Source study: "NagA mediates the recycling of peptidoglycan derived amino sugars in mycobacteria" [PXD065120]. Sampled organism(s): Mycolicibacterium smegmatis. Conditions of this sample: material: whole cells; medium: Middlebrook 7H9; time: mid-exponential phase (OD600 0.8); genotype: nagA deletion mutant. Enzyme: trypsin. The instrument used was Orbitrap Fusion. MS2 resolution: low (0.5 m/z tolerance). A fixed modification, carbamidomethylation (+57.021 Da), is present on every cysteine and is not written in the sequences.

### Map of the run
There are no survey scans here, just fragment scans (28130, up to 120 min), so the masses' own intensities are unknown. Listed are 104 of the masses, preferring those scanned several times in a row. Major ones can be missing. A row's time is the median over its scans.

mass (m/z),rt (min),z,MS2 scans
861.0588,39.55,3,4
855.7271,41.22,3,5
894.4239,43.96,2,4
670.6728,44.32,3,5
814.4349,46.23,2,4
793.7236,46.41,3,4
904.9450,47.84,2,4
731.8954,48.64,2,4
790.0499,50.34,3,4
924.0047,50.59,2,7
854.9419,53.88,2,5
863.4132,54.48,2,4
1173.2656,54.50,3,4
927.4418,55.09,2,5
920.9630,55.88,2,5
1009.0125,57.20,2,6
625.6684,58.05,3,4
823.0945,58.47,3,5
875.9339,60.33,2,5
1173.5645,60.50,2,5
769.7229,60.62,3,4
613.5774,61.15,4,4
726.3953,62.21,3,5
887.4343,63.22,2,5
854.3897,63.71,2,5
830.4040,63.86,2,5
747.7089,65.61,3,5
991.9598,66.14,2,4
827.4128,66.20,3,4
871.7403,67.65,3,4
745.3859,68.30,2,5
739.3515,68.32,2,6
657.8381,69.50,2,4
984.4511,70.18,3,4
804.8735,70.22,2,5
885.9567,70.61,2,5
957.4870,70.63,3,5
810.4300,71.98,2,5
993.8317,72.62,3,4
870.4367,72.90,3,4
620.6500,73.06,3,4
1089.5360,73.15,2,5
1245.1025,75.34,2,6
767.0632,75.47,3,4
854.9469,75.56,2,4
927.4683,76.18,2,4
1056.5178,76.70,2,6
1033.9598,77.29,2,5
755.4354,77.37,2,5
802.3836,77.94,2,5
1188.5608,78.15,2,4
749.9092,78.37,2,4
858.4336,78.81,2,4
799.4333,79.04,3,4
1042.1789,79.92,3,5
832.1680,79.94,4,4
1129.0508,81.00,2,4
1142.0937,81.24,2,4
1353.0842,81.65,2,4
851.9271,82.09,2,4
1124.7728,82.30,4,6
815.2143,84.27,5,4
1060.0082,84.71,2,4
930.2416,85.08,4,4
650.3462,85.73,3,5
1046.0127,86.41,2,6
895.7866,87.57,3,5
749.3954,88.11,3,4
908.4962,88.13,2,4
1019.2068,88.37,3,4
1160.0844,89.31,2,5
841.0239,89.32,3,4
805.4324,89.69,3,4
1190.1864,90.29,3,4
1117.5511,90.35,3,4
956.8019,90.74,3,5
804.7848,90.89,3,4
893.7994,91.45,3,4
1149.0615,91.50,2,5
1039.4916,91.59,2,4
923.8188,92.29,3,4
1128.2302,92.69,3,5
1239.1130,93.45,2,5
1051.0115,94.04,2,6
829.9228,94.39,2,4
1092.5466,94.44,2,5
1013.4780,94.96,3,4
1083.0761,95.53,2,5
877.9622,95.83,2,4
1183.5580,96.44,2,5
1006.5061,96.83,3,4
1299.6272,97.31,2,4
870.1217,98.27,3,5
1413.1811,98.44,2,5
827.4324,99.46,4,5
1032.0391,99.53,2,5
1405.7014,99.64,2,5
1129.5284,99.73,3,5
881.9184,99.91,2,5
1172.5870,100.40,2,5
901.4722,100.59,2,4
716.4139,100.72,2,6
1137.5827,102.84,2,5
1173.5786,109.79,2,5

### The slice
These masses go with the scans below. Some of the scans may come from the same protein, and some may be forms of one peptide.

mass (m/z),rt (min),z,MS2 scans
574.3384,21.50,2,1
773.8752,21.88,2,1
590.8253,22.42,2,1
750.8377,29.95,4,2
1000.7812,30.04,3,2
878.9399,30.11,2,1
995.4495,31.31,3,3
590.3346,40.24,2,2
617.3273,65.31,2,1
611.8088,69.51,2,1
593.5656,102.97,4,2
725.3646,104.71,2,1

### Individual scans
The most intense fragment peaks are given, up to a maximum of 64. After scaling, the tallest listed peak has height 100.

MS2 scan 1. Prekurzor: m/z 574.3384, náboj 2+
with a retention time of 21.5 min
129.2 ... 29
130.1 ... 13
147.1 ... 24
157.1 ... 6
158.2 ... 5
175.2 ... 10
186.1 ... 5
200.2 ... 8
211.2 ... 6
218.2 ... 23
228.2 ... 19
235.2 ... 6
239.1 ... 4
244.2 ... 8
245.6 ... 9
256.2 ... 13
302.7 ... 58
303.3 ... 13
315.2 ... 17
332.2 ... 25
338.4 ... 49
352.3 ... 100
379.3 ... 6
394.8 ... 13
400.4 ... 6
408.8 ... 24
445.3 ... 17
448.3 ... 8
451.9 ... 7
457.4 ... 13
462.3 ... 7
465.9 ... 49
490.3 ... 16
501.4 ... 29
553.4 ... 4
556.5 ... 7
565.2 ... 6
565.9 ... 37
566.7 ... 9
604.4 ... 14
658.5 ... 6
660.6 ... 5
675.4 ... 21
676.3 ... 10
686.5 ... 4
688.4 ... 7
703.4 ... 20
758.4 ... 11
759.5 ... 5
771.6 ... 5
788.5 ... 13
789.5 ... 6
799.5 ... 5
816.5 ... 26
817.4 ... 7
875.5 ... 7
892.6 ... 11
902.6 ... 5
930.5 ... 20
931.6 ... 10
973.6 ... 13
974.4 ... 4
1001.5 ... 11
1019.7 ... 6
Leading candidate: RVPHNVLNAK
Posterior probability: 0.99
Other possibilities: -
Source protein: Protein translocase subunit SecA 1 (secA1, P71533)
Assigned peaks:
129.2 ... 29 a1 or y1-H2O
130.1 ... 13 ?
147.1 ... 24 y1
157.1 ... 6 ?
158.2 ... 5 ?
175.2 ... 10 ?
186.1 ... 5 ?
200.2 ... 8 y2-H2O
211.2 ... 6 ?
218.2 ... 23 y2
228.2 ... 19 a2
235.2 ... 6 ?
239.1 ... 4 b2-NH3
244.2 ... 8 ?
245.6 ... 9 ?
256.2 ... 13 b2
302.7 ... 58 b5^2+
303.3 ... 13 ?
315.2 ... 17 y3-NH3
332.2 ... 25 y3
338.4 ... 49 ?
352.3 ... 100 b6^2+
379.3 ... 6 ?
394.8 ... 13 ?
400.4 ... 6 ?
408.8 ... 24 b7^2+
445.3 ... 17 y4
448.3 ... 8 ?
451.9 ... 7 ?
457.4 ... 13 ?
462.3 ... 7 a4
465.9 ... 49 b8^2+
490.3 ... 16 b4
501.4 ... 29 b9^2+
553.4 ... 4 ?
556.5 ... 7 ?
565.2 ... 6 ?
565.9 ... 37 ?
566.7 ... 9 ?
604.4 ... 14 b5
658.5 ... 6 y6
660.6 ... 5 ?
675.4 ... 21 ?
676.3 ... 10 ?
686.5 ... 4 b6-NH3
688.4 ... 7 ?
703.4 ... 20 b6
758.4 ... 11 ?
759.5 ... 5 ?
771.6 ... 5 ?
788.5 ... 13 a7
789.5 ... 6 ?
799.5 ... 5 b7-NH3
816.5 ... 26 b7
817.4 ... 7 b7 M+1
875.5 ... 7 y8-NH3
892.6 ... 11 y8
902.6 ... 5 a8
930.5 ... 20 b8
931.6 ... 10 b8 M+1
973.6 ... 13 a9 or y9-H2O
974.4 ... 4 ?
1001.5 ... 11 b9
1019.7 ... 6 ?

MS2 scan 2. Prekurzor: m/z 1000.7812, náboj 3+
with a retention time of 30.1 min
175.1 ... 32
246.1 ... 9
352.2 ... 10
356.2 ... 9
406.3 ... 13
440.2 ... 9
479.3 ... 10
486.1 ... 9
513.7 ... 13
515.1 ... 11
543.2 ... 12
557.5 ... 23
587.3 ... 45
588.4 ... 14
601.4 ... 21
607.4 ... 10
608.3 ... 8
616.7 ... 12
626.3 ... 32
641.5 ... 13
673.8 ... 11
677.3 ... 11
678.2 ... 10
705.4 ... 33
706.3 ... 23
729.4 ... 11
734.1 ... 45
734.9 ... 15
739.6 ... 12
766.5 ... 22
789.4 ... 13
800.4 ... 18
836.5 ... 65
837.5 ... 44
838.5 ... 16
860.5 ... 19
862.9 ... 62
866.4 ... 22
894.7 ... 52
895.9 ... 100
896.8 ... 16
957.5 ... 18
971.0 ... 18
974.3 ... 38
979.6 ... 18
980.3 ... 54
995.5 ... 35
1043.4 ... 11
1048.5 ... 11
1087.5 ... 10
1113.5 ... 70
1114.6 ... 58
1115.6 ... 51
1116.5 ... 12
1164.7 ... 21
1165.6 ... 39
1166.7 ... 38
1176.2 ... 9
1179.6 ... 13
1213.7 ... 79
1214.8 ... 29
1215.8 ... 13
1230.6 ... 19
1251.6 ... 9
Leading candidate: M(+15.99)EEHTQGSHVEAGIVEHPNAEDFGHAR
Posterior probability: 0.99
Other possibilities: -
Source protein: Trehalose synthase/amylase TreS (treS, A0R6E0)
Assigned peaks:
175.1 ... 32 y1
246.1 ... 9 y2
352.2 ... 10 ?
356.2 ... 9 ?
406.3 ... 13 b3
440.2 ... 9 y4
479.3 ... 10 ?
486.1 ... 9 ?
513.7 ... 13 ?
515.1 ... 11 ?
543.2 ... 12 b4
557.5 ... 23 y10^2+
587.3 ... 45 y5
588.4 ... 14 y5 M+1
601.4 ... 21 ?
607.4 ... 10 ?
608.3 ... 8 ?
616.7 ... 12 ?
626.3 ... 32 ?
641.5 ... 13 b11^2+
673.8 ... 11 ?
677.3 ... 11 ?
678.2 ... 10 ?
705.4 ... 33 b13^2+
706.3 ... 23 ?
729.4 ... 11 ?
734.1 ... 45 ?
734.9 ... 15 ?
739.6 ... 12 ?
766.5 ... 22 ?
789.4 ... 13 ?
800.4 ... 18 ?
836.5 ... 65 ?
837.5 ... 44 ?
838.5 ... 16 ?
860.5 ... 19 y16^2+
862.9 ... 62 ?
866.4 ... 22 ?
894.7 ... 52 ?
895.9 ... 100 ?
896.8 ... 16 ?
957.5 ... 18 ?
971.0 ... 18 ?
974.3 ... 38 y18^2+
979.6 ... 18 ?
980.3 ... 54 ?
995.5 ... 35 ?
1043.4 ... 11 y19^2+
1048.5 ... 11 ?
1087.5 ... 10 ?
1113.5 ... 70 y10
1114.6 ... 58 y10 M+1
1115.6 ... 51 ?
1116.5 ... 12 ?
1164.7 ... 21 ?
1165.6 ... 39 ?
1166.7 ... 38 ?
1176.2 ... 9 ?
1179.6 ... 13 ?
1213.7 ... 79 ?
1214.8 ... 29 ?
1215.8 ... 13 ?
1230.6 ... 19 ?
1251.6 ... 9 ?

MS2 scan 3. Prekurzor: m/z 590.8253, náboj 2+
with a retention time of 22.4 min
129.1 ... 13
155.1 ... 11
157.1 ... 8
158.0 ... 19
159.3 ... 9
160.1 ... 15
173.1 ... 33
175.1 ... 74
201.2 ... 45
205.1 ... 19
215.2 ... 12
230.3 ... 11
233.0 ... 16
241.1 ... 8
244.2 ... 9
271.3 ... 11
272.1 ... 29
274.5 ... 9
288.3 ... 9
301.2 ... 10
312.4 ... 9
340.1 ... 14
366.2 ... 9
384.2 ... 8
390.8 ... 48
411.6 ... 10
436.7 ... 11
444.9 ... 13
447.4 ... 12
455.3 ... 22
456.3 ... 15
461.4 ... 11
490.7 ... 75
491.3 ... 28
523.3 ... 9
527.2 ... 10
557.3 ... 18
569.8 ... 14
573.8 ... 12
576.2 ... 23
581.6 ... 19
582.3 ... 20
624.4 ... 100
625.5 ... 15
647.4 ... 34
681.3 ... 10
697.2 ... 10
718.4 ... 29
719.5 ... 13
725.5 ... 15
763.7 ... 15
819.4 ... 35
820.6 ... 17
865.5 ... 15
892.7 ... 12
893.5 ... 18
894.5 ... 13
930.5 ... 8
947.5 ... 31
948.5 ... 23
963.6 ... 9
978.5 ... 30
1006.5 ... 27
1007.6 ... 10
Leading candidate: AEAERPAPALR
Posterior probability: 0.99
Other possibilities: -
Source protein: Protein translocase subunit SecA 1 (secA1, P71533)
Assigned peaks:
129.1 ... 13 ?
155.1 ... 11 ?
157.1 ... 8 y1-H2O
158.0 ... 19 y1-NH3
159.3 ... 9 ?
160.1 ... 15 ?
173.1 ... 33 a2
175.1 ... 74 y1
201.2 ... 45 b2
205.1 ... 19 ?
215.2 ... 12 ?
230.3 ... 11 ?
233.0 ... 16 ?
241.1 ... 8 ?
244.2 ... 9 a3
271.3 ... 11 ?
272.1 ... 29 b3
274.5 ... 9 ?
288.3 ... 9 y2
301.2 ... 10 ?
312.4 ... 9 ?
340.1 ... 14 ?
366.2 ... 9 ?
384.2 ... 8 ?
390.8 ... 48 y7^2+
411.6 ... 10 ?
436.7 ... 11 ?
444.9 ... 13 ?
447.4 ... 12 ?
455.3 ... 22 y8^2+
456.3 ... 15 y4
461.4 ... 11 ?
490.7 ... 75 y9^2+
491.3 ... 28 ?
523.3 ... 9 ?
527.2 ... 10 y5
557.3 ... 18 b5
569.8 ... 14 ?
573.8 ... 12 ?
576.2 ... 23 ?
581.6 ... 19 ?
582.3 ... 20 ?
624.4 ... 100 y6
625.5 ... 15 y6 M+1
647.4 ... 34 ?
681.3 ... 10 ?
697.2 ... 10 ?
718.4 ... 29 ?
719.5 ... 13 ?
725.5 ... 15 ?
763.7 ... 15 ?
819.4 ... 35 ?
820.6 ... 17 ?
865.5 ... 15 a9
892.7 ... 12 ?
893.5 ... 18 b9
894.5 ... 13 b9 M+1
930.5 ... 8 ?
947.5 ... 31 ?
948.5 ... 23 ?
963.6 ... 9 ?
978.5 ... 30 ?
1006.5 ... 27 b10
1007.6 ... 10 b10 M+1

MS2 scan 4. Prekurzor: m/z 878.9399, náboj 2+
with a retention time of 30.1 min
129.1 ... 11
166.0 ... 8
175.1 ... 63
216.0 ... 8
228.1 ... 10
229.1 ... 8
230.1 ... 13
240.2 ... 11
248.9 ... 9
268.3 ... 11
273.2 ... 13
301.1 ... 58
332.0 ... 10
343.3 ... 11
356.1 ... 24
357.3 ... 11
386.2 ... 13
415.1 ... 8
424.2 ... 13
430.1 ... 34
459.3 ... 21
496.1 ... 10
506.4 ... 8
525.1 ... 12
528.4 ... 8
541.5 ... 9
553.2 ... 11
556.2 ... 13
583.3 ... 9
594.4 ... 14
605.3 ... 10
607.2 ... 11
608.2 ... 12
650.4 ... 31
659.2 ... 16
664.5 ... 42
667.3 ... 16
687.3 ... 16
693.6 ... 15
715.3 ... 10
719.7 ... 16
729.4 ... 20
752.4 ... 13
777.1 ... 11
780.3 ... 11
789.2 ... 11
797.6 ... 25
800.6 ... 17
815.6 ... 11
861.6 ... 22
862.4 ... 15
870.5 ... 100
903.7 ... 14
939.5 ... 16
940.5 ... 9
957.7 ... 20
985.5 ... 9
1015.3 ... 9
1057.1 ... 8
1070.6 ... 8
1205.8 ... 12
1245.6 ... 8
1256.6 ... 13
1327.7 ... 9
Leading candidate: YHEQEANIIAEAGRR
Posterior probability: 0.99
Other possibilities: -
Source protein: Protein translocase subunit SecA 1 (secA1, P71533)
Assigned peaks:
129.1 ... 11 ?
166.0 ... 8 ?
175.1 ... 63 y1
216.0 ... 8 ?
228.1 ... 10 ?
229.1 ... 8 ?
230.1 ... 13 ?
240.2 ... 11 ?
248.9 ... 9 ?
268.3 ... 11 ?
273.2 ... 13 a2
301.1 ... 58 b2
332.0 ... 10 ?
343.3 ... 11 ?
356.1 ... 24 ?
357.3 ... 11 ?
386.2 ... 13 ?
415.1 ... 8 ?
424.2 ... 13 ?
430.1 ... 34 b3
459.3 ... 21 y4
496.1 ... 10 ?
506.4 ... 8 ?
525.1 ... 12 ?
528.4 ... 8 ?
541.5 ... 9 ?
553.2 ... 11 ?
556.2 ... 13 ?
583.3 ... 9 ?
594.4 ... 14 ?
605.3 ... 10 ?
607.2 ... 11 ?
608.2 ... 12 ?
650.4 ... 31 ?
659.2 ... 16 y6 or a5
664.5 ... 42 y12^2+
667.3 ... 16 ?
687.3 ... 16 b5
693.6 ... 15 ?
715.3 ... 10 ?
719.7 ... 16 ?
729.4 ... 20 ?
752.4 ... 13 ?
777.1 ... 11 ?
780.3 ... 11 ?
789.2 ... 11 ?
797.6 ... 25 y14^2+
800.6 ... 17 ?
815.6 ... 11 ?
861.6 ... 22 ?
862.4 ... 15 ?
870.5 ... 100 ?
903.7 ... 14 ?
939.5 ... 16 ?
940.5 ... 9 ?
957.7 ... 20 ?
985.5 ... 9 b8
1015.3 ... 9 ?
1057.1 ... 8 ?
1070.6 ... 8 y10
1205.8 ... 12 ?
1245.6 ... 8 ?
1256.6 ... 13 ?
1327.7 ... 9 y12

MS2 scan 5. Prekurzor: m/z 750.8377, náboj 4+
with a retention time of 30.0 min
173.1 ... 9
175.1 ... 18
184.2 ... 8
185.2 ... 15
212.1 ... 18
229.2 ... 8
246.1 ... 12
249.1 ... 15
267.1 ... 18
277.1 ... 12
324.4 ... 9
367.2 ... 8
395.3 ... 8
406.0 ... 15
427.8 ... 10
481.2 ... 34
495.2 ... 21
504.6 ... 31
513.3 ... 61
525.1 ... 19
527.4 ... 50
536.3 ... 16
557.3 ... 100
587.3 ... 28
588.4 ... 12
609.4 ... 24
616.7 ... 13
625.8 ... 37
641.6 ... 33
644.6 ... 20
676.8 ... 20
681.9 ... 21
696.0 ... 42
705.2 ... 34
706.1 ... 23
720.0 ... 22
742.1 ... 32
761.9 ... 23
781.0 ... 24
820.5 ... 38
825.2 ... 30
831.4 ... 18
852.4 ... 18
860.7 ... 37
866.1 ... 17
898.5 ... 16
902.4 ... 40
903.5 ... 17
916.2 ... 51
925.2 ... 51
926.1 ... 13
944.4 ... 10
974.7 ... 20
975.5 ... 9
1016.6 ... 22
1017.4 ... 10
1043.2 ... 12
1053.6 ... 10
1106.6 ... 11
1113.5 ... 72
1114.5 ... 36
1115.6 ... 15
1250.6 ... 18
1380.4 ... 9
The same neutral mass as scan 2, at another charge and at about the same time. Recurring here: scan 2's y1, y2, y5, y10, y10^2+, y16^2+, y18^2+ and y19^2+.
Leading candidate: M(+15.99)EEHTQGSHVEAGIVEHPNAEDFGHAR
Posterior probability: 0.99
Other possibilities: -
Source protein: Trehalose synthase/amylase TreS (treS, A0R6E0)
Assigned peaks:
173.1 ... 9 ?
175.1 ... 18 y1
184.2 ... 8 ?
185.2 ... 15 ?
212.1 ... 18 ?
229.2 ... 8 y2-NH3
246.1 ... 12 y2
249.1 ... 15 a2
267.1 ... 18 ?
277.1 ... 12 b2
324.4 ... 9 ?
367.2 ... 8 ?
395.3 ... 8 ?
406.0 ... 15 ?
427.8 ... 10 ?
481.2 ... 34 ?
495.2 ... 21 ?
504.6 ... 31 ?
513.3 ... 61 ?
525.1 ... 19 b4-H2O
527.4 ... 50 b9^2+
536.3 ... 16 ?
557.3 ... 100 y10^2+
587.3 ... 28 y5
588.4 ... 12 y5 M+1
609.4 ... 24 ?
616.7 ... 13 ?
625.8 ... 37 y11^2+
641.6 ... 33 b11^2+
644.6 ... 20 ?
676.8 ... 20 b12^2+
681.9 ... 21 ?
696.0 ... 42 y19^3+
705.2 ... 34 b13^2+
706.1 ... 23 ?
720.0 ... 22 ?
742.1 ... 32 ?
761.9 ... 23 b14^2+
781.0 ... 24 ?
820.5 ... 38 y23^3+
825.2 ... 30 y15^2+
831.4 ... 18 y7
852.4 ... 18 ?
860.7 ... 37 y16^2+
866.1 ... 17 y24^3+
898.5 ... 16 ?
902.4 ... 40 y8
903.5 ... 17 y8 M+1
916.2 ... 51 ?
925.2 ... 51 y17^2+
926.1 ... 13 ?
944.4 ... 10 b17^2+
974.7 ... 20 y18^2+
975.5 ... 9 ?
1016.6 ... 22 y9
1017.4 ... 10 y9 M+1
1043.2 ... 12 y19^2+
1053.6 ... 10 ?
1106.6 ... 11 ?
1113.5 ... 72 y10
1114.5 ... 36 y10 M+1
1115.6 ... 15 ?
1250.6 ... 18 y11
1380.4 ... 9 ?

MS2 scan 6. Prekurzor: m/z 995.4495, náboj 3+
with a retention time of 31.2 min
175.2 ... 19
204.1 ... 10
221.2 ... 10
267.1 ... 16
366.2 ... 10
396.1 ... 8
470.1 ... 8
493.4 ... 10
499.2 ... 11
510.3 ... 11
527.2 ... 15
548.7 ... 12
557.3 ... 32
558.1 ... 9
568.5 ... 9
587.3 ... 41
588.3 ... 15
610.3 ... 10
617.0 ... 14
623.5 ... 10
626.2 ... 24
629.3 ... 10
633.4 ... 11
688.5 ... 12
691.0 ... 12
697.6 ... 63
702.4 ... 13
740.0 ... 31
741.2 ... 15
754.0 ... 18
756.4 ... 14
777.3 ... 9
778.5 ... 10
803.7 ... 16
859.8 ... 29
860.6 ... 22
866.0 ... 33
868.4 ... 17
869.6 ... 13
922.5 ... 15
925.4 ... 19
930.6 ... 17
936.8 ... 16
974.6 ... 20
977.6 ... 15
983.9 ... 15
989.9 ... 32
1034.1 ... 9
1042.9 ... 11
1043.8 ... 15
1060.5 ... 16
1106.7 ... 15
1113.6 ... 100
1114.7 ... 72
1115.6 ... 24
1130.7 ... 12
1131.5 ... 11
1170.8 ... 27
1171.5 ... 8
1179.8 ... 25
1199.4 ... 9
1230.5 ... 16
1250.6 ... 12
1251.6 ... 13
Compared with scan 5, this peptide measures about 16.00 Da lighter. Shared peaks include scan 5's y5, y10, y10^2+, y11, y17^2+, y18^2+, y19^2+ and y24^3+. Moved by the same mass, divided by the ion's charge: scan 5's b11^2+ to 633.4, b13^2+ to 697.6, b14^2+ to 754.0, b17^2+ to 936.8.
Leading candidate: MEEHTQGSHVEAGIVEHPNAEDFGHAR
Posterior probability: 0.99
Other possibilities: -
Source protein: Trehalose synthase/amylase TreS (treS, A0R6E0)
Assigned peaks:
175.2 ... 19 y1
204.1 ... 10 ?
221.2 ... 10 ?
267.1 ... 16 ?
366.2 ... 10 y3-NH3
396.1 ... 8 ?
470.1 ... 8 ?
493.4 ... 10 ?
499.2 ... 11 ?
510.3 ... 11 ?
527.2 ... 15 b4
548.7 ... 12 ?
557.3 ... 32 y10^2+
558.1 ... 9 ?
568.5 ... 9 ?
587.3 ... 41 y5
588.3 ... 15 y5 M+1
610.3 ... 10 b5-H2O
617.0 ... 14 ?
623.5 ... 10 ?
626.2 ... 24 ?
629.3 ... 10 ?
633.4 ... 11 b11^2+
688.5 ... 12 b13-H2O^2+
691.0 ... 12 ?
697.6 ... 63 b13^2+
702.4 ... 13 y6
740.0 ... 31 y13^2+
741.2 ... 15 ?
754.0 ... 18 b14^2+
756.4 ... 14 b6
777.3 ... 9 ?
778.5 ... 10 ?
803.7 ... 16 b15^2+
859.8 ... 29 ?
860.6 ... 22 ?
866.0 ... 33 y24^3+
868.4 ... 17 ?
869.6 ... 13 ?
922.5 ... 15 ?
925.4 ... 19 y17^2+
930.6 ... 17 ?
936.8 ... 16 b17^2+
974.6 ... 20 y18^2+
977.6 ... 15 ?
983.9 ... 15 ?
989.9 ... 32 precursor-H2O^3+
1034.1 ... 9 ?
1042.9 ... 11 y19^2+
1043.8 ... 15 ?
1060.5 ... 16 ?
1106.7 ... 15 ?
1113.6 ... 100 y10
1114.7 ... 72 y10 M+1
1115.6 ... 24 ?
1130.7 ... 12 ?
1131.5 ... 11 ?
1170.8 ... 27 ?
1171.5 ... 8 ?
1179.8 ... 25 ?
1199.4 ... 9 ?
1230.5 ... 16 ?
1250.6 ... 12 y11
1251.6 ... 13 ?

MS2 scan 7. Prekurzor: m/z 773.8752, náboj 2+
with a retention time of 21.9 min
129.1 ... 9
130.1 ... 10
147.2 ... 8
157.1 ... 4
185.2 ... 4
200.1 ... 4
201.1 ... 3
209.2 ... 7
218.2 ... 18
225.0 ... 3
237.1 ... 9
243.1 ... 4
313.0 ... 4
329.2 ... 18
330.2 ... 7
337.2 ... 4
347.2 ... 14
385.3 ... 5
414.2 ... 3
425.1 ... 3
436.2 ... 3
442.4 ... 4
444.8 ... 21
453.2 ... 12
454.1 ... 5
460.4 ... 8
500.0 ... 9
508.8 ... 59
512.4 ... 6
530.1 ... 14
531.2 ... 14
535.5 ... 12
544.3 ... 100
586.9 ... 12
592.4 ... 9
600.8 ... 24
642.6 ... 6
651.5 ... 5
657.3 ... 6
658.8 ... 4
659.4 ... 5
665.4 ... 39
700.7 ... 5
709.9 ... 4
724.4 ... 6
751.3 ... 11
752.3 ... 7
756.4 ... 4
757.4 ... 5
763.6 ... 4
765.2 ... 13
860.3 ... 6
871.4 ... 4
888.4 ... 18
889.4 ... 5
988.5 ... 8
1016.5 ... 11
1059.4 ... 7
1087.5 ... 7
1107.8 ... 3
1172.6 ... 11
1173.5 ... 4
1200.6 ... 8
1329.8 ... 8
Leading candidate: RYNEGMHQAIEAK
Posterior probability: 0.99
Other possibilities: -
Source protein: Protein translocase subunit SecA 1 (secA1, P71533)
Assigned peaks:
129.1 ... 9 a1 or y1-H2O
130.1 ... 10 y1-NH3
147.2 ... 8 y1
157.1 ... 4 ?
185.2 ... 4 ?
200.1 ... 4 y2-H2O
201.1 ... 3 ?
209.2 ... 7 ?
218.2 ... 18 y2
225.0 ... 3 ?
237.1 ... 9 ?
243.1 ... 4 ?
313.0 ... 4 ?
329.2 ... 18 y3-H2O
330.2 ... 7 ?
337.2 ... 4 ?
347.2 ... 14 y3
385.3 ... 5 ?
414.2 ... 3 ?
425.1 ... 3 ?
436.2 ... 3 ?
442.4 ... 4 ?
444.8 ... 21 b7^2+
453.2 ... 12 ?
454.1 ... 5 ?
460.4 ... 8 y4
500.0 ... 9 ?
508.8 ... 59 b8^2+
512.4 ... 6 ?
530.1 ... 14 ?
531.2 ... 14 y5
535.5 ... 12 ?
544.3 ... 100 b9^2+
586.9 ... 12 ?
592.4 ... 9 ?
600.8 ... 24 b10^2+
642.6 ... 6 ?
651.5 ... 5 ?
657.3 ... 6 ?
658.8 ... 4 ?
659.4 ... 5 y6
665.4 ... 39 b11^2+
700.7 ... 5 ?
709.9 ... 4 ?
724.4 ... 6 ?
751.3 ... 11 b6
752.3 ... 7 ?
756.4 ... 4 ?
757.4 ... 5 ?
763.6 ... 4 ?
765.2 ... 13 ?
860.3 ... 6 ?
871.4 ... 4 b7-NH3
888.4 ... 18 b7
889.4 ... 5 b7 M+1
988.5 ... 8 a8
1016.5 ... 11 b8
1059.4 ... 7 a9
1087.5 ... 7 b9
1107.8 ... 3 ?
1172.6 ... 11 a10
1173.5 ... 4 ?
1200.6 ... 8 b10
1329.8 ... 8 ?

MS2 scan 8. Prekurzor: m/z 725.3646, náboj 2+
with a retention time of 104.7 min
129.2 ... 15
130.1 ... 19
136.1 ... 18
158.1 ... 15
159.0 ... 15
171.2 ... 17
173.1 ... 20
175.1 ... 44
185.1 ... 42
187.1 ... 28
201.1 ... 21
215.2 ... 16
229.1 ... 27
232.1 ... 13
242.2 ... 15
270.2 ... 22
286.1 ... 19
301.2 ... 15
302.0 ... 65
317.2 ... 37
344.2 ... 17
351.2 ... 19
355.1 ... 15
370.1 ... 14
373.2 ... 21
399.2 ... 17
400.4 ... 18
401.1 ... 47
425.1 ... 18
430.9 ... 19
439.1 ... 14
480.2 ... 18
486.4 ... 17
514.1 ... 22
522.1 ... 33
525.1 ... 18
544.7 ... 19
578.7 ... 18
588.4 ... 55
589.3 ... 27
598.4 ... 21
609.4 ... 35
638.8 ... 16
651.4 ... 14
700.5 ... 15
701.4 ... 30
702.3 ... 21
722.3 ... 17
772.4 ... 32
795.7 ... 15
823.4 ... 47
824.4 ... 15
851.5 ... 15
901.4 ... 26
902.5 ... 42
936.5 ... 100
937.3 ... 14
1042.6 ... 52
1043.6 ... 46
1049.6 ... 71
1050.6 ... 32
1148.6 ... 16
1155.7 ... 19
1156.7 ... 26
Leading candidate: N(+0.98)GEVLIVDEFTGR
Posterior probability: 0.98
Other possibilities: -
Source protein: Protein translocase subunit SecA 1 (secA1, P71533)
Assigned peaks:
129.2 ... 15 ?
130.1 ... 19 ?
136.1 ... 18 ?
158.1 ... 15 ?
159.0 ... 15 ?
171.2 ... 17 ?
173.1 ... 20 b2
175.1 ... 44 y1
185.1 ... 42 ?
187.1 ... 28 ?
201.1 ... 21 ?
215.2 ... 16 ?
229.1 ... 27 ?
232.1 ... 13 y2
242.2 ... 15 ?
270.2 ... 22 ?
286.1 ... 19 ?
301.2 ... 15 ?
302.0 ... 65 b3
317.2 ... 37 ?
344.2 ... 17 ?
351.2 ... 19 ?
355.1 ... 15 ?
370.1 ... 14 ?
373.2 ... 21 a4
399.2 ... 17 ?
400.4 ... 18 ?
401.1 ... 47 b4
425.1 ... 18 ?
430.9 ... 19 ?
439.1 ... 14 ?
480.2 ... 18 y4
486.4 ... 17 ?
514.1 ... 22 ?
522.1 ... 33 ?
525.1 ... 18 ?
544.7 ... 19 ?
578.7 ... 18 ?
588.4 ... 55 ?
589.3 ... 27 ?
598.4 ... 21 ?
609.4 ... 35 y5
638.8 ... 16 ?
651.4 ... 14 ?
700.5 ... 15 ?
701.4 ... 30 ?
702.3 ... 21 ?
722.3 ... 17 ?
772.4 ... 32 ?
795.7 ... 15 ?
823.4 ... 47 y7
824.4 ... 15 ?
851.5 ... 15 ?
901.4 ... 26 ?
902.5 ... 42 ?
936.5 ... 100 y8
937.3 ... 14 y8 M+1
1042.6 ... 52 ?
1043.6 ... 46 ?
1049.6 ... 71 y9
1050.6 ... 32 y9 M+1
1148.6 ... 16 y10
1155.7 ... 19 ?
1156.7 ... 26 ?

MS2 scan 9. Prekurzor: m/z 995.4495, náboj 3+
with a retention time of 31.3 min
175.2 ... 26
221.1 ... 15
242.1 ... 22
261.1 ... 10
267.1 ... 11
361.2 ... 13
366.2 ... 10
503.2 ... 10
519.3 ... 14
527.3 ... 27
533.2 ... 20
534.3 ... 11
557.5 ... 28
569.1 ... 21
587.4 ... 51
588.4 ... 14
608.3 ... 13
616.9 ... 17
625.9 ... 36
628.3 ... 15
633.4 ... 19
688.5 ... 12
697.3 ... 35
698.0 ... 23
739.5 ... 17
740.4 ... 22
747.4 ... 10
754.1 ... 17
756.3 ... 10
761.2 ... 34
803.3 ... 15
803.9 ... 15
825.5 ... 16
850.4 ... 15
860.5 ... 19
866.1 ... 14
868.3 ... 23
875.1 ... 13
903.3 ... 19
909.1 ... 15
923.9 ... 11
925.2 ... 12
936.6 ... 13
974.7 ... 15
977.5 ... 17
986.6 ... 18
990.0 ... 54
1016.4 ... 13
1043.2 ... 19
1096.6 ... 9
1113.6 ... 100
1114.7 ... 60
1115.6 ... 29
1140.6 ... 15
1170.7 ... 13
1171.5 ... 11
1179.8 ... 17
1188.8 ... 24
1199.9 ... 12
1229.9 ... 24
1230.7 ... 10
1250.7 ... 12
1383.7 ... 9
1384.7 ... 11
The same precursor as scan 6 and at about the same time. The peaks in common include scan 6's y5, y10, y10^2+, y11, y17^2+, y18^2+, y19^2+ and y24^3+.
Leading candidate: MEEHTQGSHVEAGIVEHPNAEDFGHAR
Posterior probability: 0.99
Other possibilities: -
Source protein: Trehalose synthase/amylase TreS (treS, A0R6E0)
Assigned peaks:
175.2 ... 26 y1
221.1 ... 15 ?
242.1 ... 22 ?
261.1 ... 10 b2
267.1 ... 11 ?
361.2 ... 13 ?
366.2 ... 10 y3-NH3
503.2 ... 10 b14^3+
519.3 ... 14 b9^2+
527.3 ... 27 b4
533.2 ... 20 ?
534.3 ... 11 ?
557.5 ... 28 y10^2+
569.1 ... 21 b10^2+
587.4 ... 51 y5
588.4 ... 14 y5 M+1
608.3 ... 13 ?
616.9 ... 17 ?
625.9 ... 36 y11^2+
628.3 ... 15 b5
633.4 ... 19 b11^2+
688.5 ... 12 b13-H2O^2+
697.3 ... 35 b13^2+
698.0 ... 23 ?
739.5 ... 17 ?
740.4 ... 22 ?
747.4 ... 10 ?
754.1 ... 17 b14^2+
756.3 ... 10 b6
761.2 ... 34 ?
803.3 ... 15 ?
803.9 ... 15 ?
825.5 ... 16 ?
850.4 ... 15 ?
860.5 ... 19 y16^2+
866.1 ... 14 y24^3+
868.3 ... 23 b16^2+ or b24^3+
875.1 ... 13 ?
903.3 ... 19 ?
909.1 ... 15 y25^3+
923.9 ... 11 ?
925.2 ... 12 y17^2+
936.6 ... 13 b17^2+
974.7 ... 15 y18^2+
977.5 ... 17 ?
986.6 ... 18 ?
990.0 ... 54 ?
1016.4 ... 13 y9
1043.2 ... 19 y19^2+
1096.6 ... 9 y10-NH3
1113.6 ... 100 y10
1114.7 ... 60 y10 M+1
1115.6 ... 29 ?
1140.6 ... 15 ?
1170.7 ... 13 ?
1171.5 ... 11 ?
1179.8 ... 17 ?
1188.8 ... 24 ?
1199.9 ... 12 b22^2+
1229.9 ... 24 y23^2+
1230.7 ... 10 ?
1250.7 ... 12 y11
1383.7 ... 9 ?
1384.7 ... 11 ?

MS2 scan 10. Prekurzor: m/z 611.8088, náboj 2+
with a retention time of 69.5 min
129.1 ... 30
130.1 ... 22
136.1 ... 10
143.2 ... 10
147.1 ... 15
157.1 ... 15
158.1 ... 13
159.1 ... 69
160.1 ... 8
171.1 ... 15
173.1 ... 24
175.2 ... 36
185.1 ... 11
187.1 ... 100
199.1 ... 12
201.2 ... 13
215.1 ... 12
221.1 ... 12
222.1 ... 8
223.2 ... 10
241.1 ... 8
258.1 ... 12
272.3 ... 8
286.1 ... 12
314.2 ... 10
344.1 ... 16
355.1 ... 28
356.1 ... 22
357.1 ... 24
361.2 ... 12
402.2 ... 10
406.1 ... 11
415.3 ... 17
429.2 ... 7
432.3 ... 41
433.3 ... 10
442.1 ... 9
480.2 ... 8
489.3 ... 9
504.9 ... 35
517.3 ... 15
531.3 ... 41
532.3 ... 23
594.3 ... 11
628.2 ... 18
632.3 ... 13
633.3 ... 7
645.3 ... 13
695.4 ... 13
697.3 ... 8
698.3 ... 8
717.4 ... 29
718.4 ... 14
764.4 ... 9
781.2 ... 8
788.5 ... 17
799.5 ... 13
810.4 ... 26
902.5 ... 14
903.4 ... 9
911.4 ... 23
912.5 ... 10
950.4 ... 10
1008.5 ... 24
Leading candidate: TLPTDTNWFK
Posterior probability: 0.99
Other possibilities: -
Source protein: Trehalose synthase/amylase TreS (treS, A0R6E0)
Assigned peaks:
129.1 ... 30 y1-H2O
130.1 ... 22 ?
136.1 ... 10 ?
143.2 ... 10 ?
147.1 ... 15 y1
157.1 ... 15 ?
158.1 ... 13 ?
159.1 ... 69 Imm-W
160.1 ... 8 ?
171.1 ... 15 ?
173.1 ... 24 ?
175.2 ... 36 ?
185.1 ... 11 ?
187.1 ... 100 a2
199.1 ... 12 ?
201.2 ... 13 ?
215.1 ... 12 b2
221.1 ... 12 ?
222.1 ... 8 ?
223.2 ... 10 ?
241.1 ... 8 ?
258.1 ... 12 ?
272.3 ... 8 ?
286.1 ... 12 ?
314.2 ... 10 ?
344.1 ... 16 ?
355.1 ... 28 ?
356.1 ... 22 ?
357.1 ... 24 ?
361.2 ... 12 ?
402.2 ... 10 ?
406.1 ... 11 ?
415.3 ... 17 ?
429.2 ... 7 ?
432.3 ... 41 ?
433.3 ... 10 ?
442.1 ... 9 ?
480.2 ... 8 y3
489.3 ... 9 ?
504.9 ... 35 y8^2+
517.3 ... 15 ?
531.3 ... 41 ?
532.3 ... 23 ?
594.3 ... 11 y4
628.2 ... 18 ?
632.3 ... 13 ?
633.3 ... 7 ?
645.3 ... 13 ?
695.4 ... 13 y5
697.3 ... 8 ?
698.3 ... 8 ?
717.4 ... 29 ?
718.4 ... 14 ?
764.4 ... 9 ?
781.2 ... 8 ?
788.5 ... 17 ?
799.5 ... 13 ?
810.4 ... 26 y6
902.5 ... 14 ?
903.4 ... 9 ?
911.4 ... 23 y7
912.5 ... 10 y7 M+1
950.4 ... 10 ?
1008.5 ... 24 y8

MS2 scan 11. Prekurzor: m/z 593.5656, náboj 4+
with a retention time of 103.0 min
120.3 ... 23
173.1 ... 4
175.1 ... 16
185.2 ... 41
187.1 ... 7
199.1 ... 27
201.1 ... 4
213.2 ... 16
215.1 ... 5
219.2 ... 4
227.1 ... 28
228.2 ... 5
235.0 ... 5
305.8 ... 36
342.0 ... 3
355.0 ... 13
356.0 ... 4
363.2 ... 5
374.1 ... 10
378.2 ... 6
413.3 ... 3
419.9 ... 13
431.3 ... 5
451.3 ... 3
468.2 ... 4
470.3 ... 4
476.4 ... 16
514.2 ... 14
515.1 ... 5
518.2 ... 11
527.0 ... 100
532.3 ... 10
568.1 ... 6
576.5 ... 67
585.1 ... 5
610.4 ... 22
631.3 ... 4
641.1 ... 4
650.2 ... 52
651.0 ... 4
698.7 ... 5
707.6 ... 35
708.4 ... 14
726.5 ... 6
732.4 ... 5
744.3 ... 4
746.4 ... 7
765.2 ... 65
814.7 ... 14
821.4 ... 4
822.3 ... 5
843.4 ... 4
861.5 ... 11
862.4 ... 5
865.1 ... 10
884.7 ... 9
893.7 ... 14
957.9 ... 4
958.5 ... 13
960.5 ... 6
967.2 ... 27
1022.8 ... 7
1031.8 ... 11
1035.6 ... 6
Leading candidate: VLPEFGTVDDFVTLLDAAHRR
Posterior probability: 0.99
Other possibilities: -
Source protein: Trehalose synthase/amylase TreS (treS, A0R6E0)
Assigned peaks:
120.3 ... 23 Imm-F
173.1 ... 4 ?
175.1 ... 16 y1
185.2 ... 41 a2
187.1 ... 7 ?
199.1 ... 27 ?
201.1 ... 4 ?
213.2 ... 16 b2
215.1 ... 5 ?
219.2 ... 4 ?
227.1 ... 28 ?
228.2 ... 5 ?
235.0 ... 5 ?
305.8 ... 36 y5^2+
342.0 ... 3 ?
355.0 ... 13 ?
356.0 ... 4 ?
363.2 ... 5 y6^2+
374.1 ... 10 ?
378.2 ... 6 ?
413.3 ... 3 ?
419.9 ... 13 y7^2+
431.3 ... 5 ?
451.3 ... 3 y3-NH3
468.2 ... 4 y3
470.3 ... 4 ?
476.4 ... 16 y8^2+
514.2 ... 14 ?
515.1 ... 5 ?
518.2 ... 11 ?
527.0 ... 100 y9^2+
532.3 ... 10 ?
568.1 ... 6 ?
576.5 ... 67 y10^2+
585.1 ... 5 ?
610.4 ... 22 y5
631.3 ... 4 ?
641.1 ... 4 ?
650.2 ... 52 y11^2+
651.0 ... 4 ?
698.7 ... 5 ?
707.6 ... 35 y12^2+
708.4 ... 14 ?
726.5 ... 6 ?
732.4 ... 5 ?
744.3 ... 4 b7
746.4 ... 7 ?
765.2 ... 65 y13^2+
814.7 ... 14 y14^2+
821.4 ... 4 y7-NH3
822.3 ... 5 ?
843.4 ... 4 b8
861.5 ... 11 ?
862.4 ... 5 ?
865.1 ... 10 y15^2+
884.7 ... 9 y16-H2O^2+
893.7 ... 14 y16^2+
957.9 ... 4 ?
958.5 ... 13 b9
960.5 ... 6 ?
967.2 ... 27 y17^2+
1022.8 ... 7 ?
1031.8 ... 11 y18^2+
1035.6 ... 6 y9-NH3

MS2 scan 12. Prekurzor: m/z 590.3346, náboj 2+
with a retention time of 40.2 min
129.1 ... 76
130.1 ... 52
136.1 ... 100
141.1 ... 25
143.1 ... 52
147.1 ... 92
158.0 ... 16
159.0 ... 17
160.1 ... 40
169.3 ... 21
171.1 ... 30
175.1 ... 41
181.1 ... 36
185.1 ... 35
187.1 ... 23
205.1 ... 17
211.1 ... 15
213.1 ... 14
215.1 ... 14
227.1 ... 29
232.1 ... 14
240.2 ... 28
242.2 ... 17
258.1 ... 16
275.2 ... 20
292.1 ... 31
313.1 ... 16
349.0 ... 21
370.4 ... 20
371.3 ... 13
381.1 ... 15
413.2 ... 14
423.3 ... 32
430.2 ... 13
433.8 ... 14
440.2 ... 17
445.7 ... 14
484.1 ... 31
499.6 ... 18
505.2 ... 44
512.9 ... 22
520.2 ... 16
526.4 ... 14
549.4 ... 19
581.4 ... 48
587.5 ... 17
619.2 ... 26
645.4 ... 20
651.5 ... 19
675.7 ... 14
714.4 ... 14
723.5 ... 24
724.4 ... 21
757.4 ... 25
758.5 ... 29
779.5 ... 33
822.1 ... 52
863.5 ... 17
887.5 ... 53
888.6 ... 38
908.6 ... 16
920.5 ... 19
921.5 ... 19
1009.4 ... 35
Leading candidate: GLTEKLDYIK
Posterior probability: 0.99
Other possibilities: -
Source protein: Trehalose synthase/amylase TreS (treS, A0R6E0)
Assigned peaks:
129.1 ... 76 y1-H2O
130.1 ... 52 ?
136.1 ... 100 Imm-Y
141.1 ... 25 ?
143.1 ... 52 a2
147.1 ... 92 y1
158.0 ... 16 ?
159.0 ... 17 ?
160.1 ... 40 ?
169.3 ... 21 ?
171.1 ... 30 b2
175.1 ... 41 ?
181.1 ... 36 ?
185.1 ... 35 ?
187.1 ... 23 ?
205.1 ... 17 ?
211.1 ... 15 ?
213.1 ... 14 ?
215.1 ... 14 ?
227.1 ... 29 ?
232.1 ... 14 ?
240.2 ... 28 ?
242.2 ... 17 y2-H2O
258.1 ... 16 ?
275.2 ... 20 ?
292.1 ... 31 ?
313.1 ... 16 ?
349.0 ... 21 ?
370.4 ... 20 ?
371.3 ... 13 ?
381.1 ... 15 ?
413.2 ... 14 ?
423.3 ... 32 y3
430.2 ... 13 ?
433.8 ... 14 ?
440.2 ... 17 ?
445.7 ... 14 ?
484.1 ... 31 ?
499.6 ... 18 ?
505.2 ... 44 y8^2+
512.9 ... 22 ?
520.2 ... 16 y4-H2O
526.4 ... 14 ?
549.4 ... 19 ?
581.4 ... 48 precursor-H2O^2+
587.5 ... 17 ?
619.2 ... 26 ?
645.4 ... 20 ?
651.5 ... 19 y5
675.7 ... 14 ?
714.4 ... 14 ?
723.5 ... 24 ?
724.4 ... 21 ?
757.4 ... 25 b7
758.5 ... 29 ?
779.5 ... 33 y6
822.1 ... 52 ?
863.5 ... 17 ?
887.5 ... 53 ?
888.6 ... 38 ?
908.6 ... 16 y7
920.5 ... 19 b8
921.5 ... 19 ?
1009.4 ... 35 y8

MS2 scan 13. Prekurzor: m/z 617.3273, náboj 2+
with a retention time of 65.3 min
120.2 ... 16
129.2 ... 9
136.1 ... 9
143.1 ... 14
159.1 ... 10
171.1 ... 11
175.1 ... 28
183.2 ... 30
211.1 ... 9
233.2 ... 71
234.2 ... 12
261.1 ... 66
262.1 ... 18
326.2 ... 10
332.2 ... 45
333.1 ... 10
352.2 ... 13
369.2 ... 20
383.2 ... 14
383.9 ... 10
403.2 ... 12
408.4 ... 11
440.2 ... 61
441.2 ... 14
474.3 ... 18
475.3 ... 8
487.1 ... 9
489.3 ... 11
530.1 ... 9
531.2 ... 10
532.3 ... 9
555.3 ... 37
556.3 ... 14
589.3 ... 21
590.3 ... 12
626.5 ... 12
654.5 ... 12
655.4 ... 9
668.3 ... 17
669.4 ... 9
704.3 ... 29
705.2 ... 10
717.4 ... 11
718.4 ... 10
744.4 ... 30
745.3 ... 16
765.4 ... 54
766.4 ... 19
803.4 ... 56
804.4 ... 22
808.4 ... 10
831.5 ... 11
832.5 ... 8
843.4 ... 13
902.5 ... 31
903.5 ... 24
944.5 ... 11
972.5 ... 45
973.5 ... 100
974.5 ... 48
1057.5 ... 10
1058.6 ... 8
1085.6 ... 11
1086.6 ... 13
Leading candidate: FLAVVDDVAER
Posterior probability: 0.99
Other possibilities: -
Source protein: Protein translocase subunit SecA 1 (secA1, P71533)
Assigned peaks:
120.2 ... 16 ?
129.2 ... 9 ?
136.1 ... 9 ?
143.1 ... 14 ?
159.1 ... 10 ?
171.1 ... 11 ?
175.1 ... 28 y1
183.2 ... 30 ?
211.1 ... 9 ?
233.2 ... 71 a2
234.2 ... 12 ?
261.1 ... 66 b2
262.1 ... 18 ?
326.2 ... 10 ?
332.2 ... 45 b3
333.1 ... 10 ?
352.2 ... 13 ?
369.2 ... 20 ?
383.2 ... 14 ?
383.9 ... 10 ?
403.2 ... 12 a4
408.4 ... 11 ?
440.2 ... 61 ?
441.2 ... 14 ?
474.3 ... 18 y4
475.3 ... 8 ?
487.1 ... 9 ?
489.3 ... 11 ?
530.1 ... 9 ?
531.2 ... 10 ?
532.3 ... 9 ?
555.3 ... 37 ?
556.3 ... 14 ?
589.3 ... 21 y5
590.3 ... 12 ?
626.5 ... 12 ?
654.5 ... 12 ?
655.4 ... 9 ?
668.3 ... 17 ?
669.4 ... 9 ?
704.3 ... 29 y6
705.2 ... 10 y6 M+1
717.4 ... 11 ?
718.4 ... 10 ?
744.4 ... 30 ?
745.3 ... 16 ?
765.4 ... 54 ?
766.4 ... 19 ?
803.4 ... 56 y7
804.4 ... 22 y7 M+1
808.4 ... 10 ?
831.5 ... 11 a8
832.5 ... 8 ?
843.4 ... 13 ?
902.5 ... 31 y8
903.5 ... 24 ?
944.5 ... 11 ?
972.5 ... 45 ?
973.5 ... 100 y9
974.5 ... 48 y9 M+1
1057.5 ... 10 ?
1058.6 ... 8 ?
1085.6 ... 11 ?
1086.6 ... 13 y10

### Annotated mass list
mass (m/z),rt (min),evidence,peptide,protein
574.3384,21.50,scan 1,RVPHNVLNAK,secA1
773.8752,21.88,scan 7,RYNEGMHQAIEAK,secA1
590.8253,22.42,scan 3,AEAERPAPALR,secA1
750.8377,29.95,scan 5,M(+15.99)EEHTQGSHVEAGIVEHPNAEDFGHAR,treS
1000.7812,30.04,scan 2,M(+15.99)EEHTQGSHVEAGIVEHPNAEDFGHAR,treS
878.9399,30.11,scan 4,YHEQEANIIAEAGRR,secA1
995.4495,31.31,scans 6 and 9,MEEHTQGSHVEAGIVEHPNAEDFGHAR,treS
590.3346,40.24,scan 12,GLTEKLDYIK,treS
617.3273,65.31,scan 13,FLAVVDDVAER,secA1
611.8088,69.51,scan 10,TLPTDTNWFK,treS
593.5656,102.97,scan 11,VLPEFGTVDDFVTLLDAAHRR,treS
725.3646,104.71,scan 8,N(+0.98)GEVLIVDEFTGR,secA1

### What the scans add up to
- Scans 1, 3, 4, 7, 8 and 13: 6 peptides of Protein translocase subunit SecA 1 (secA1, P71533). These scans cover residues 308-320, 326-338, 413-423, 451-475 and 879-889 of its 953 residues.
- Scans 2, 5, 6, 9, 10, 11 and 12: 4 peptides of Trehalose synthase/amylase TreS (treS, A0R6E0). These scans cover residues 1-37, 62-71 and 101-121 of its 593 residues.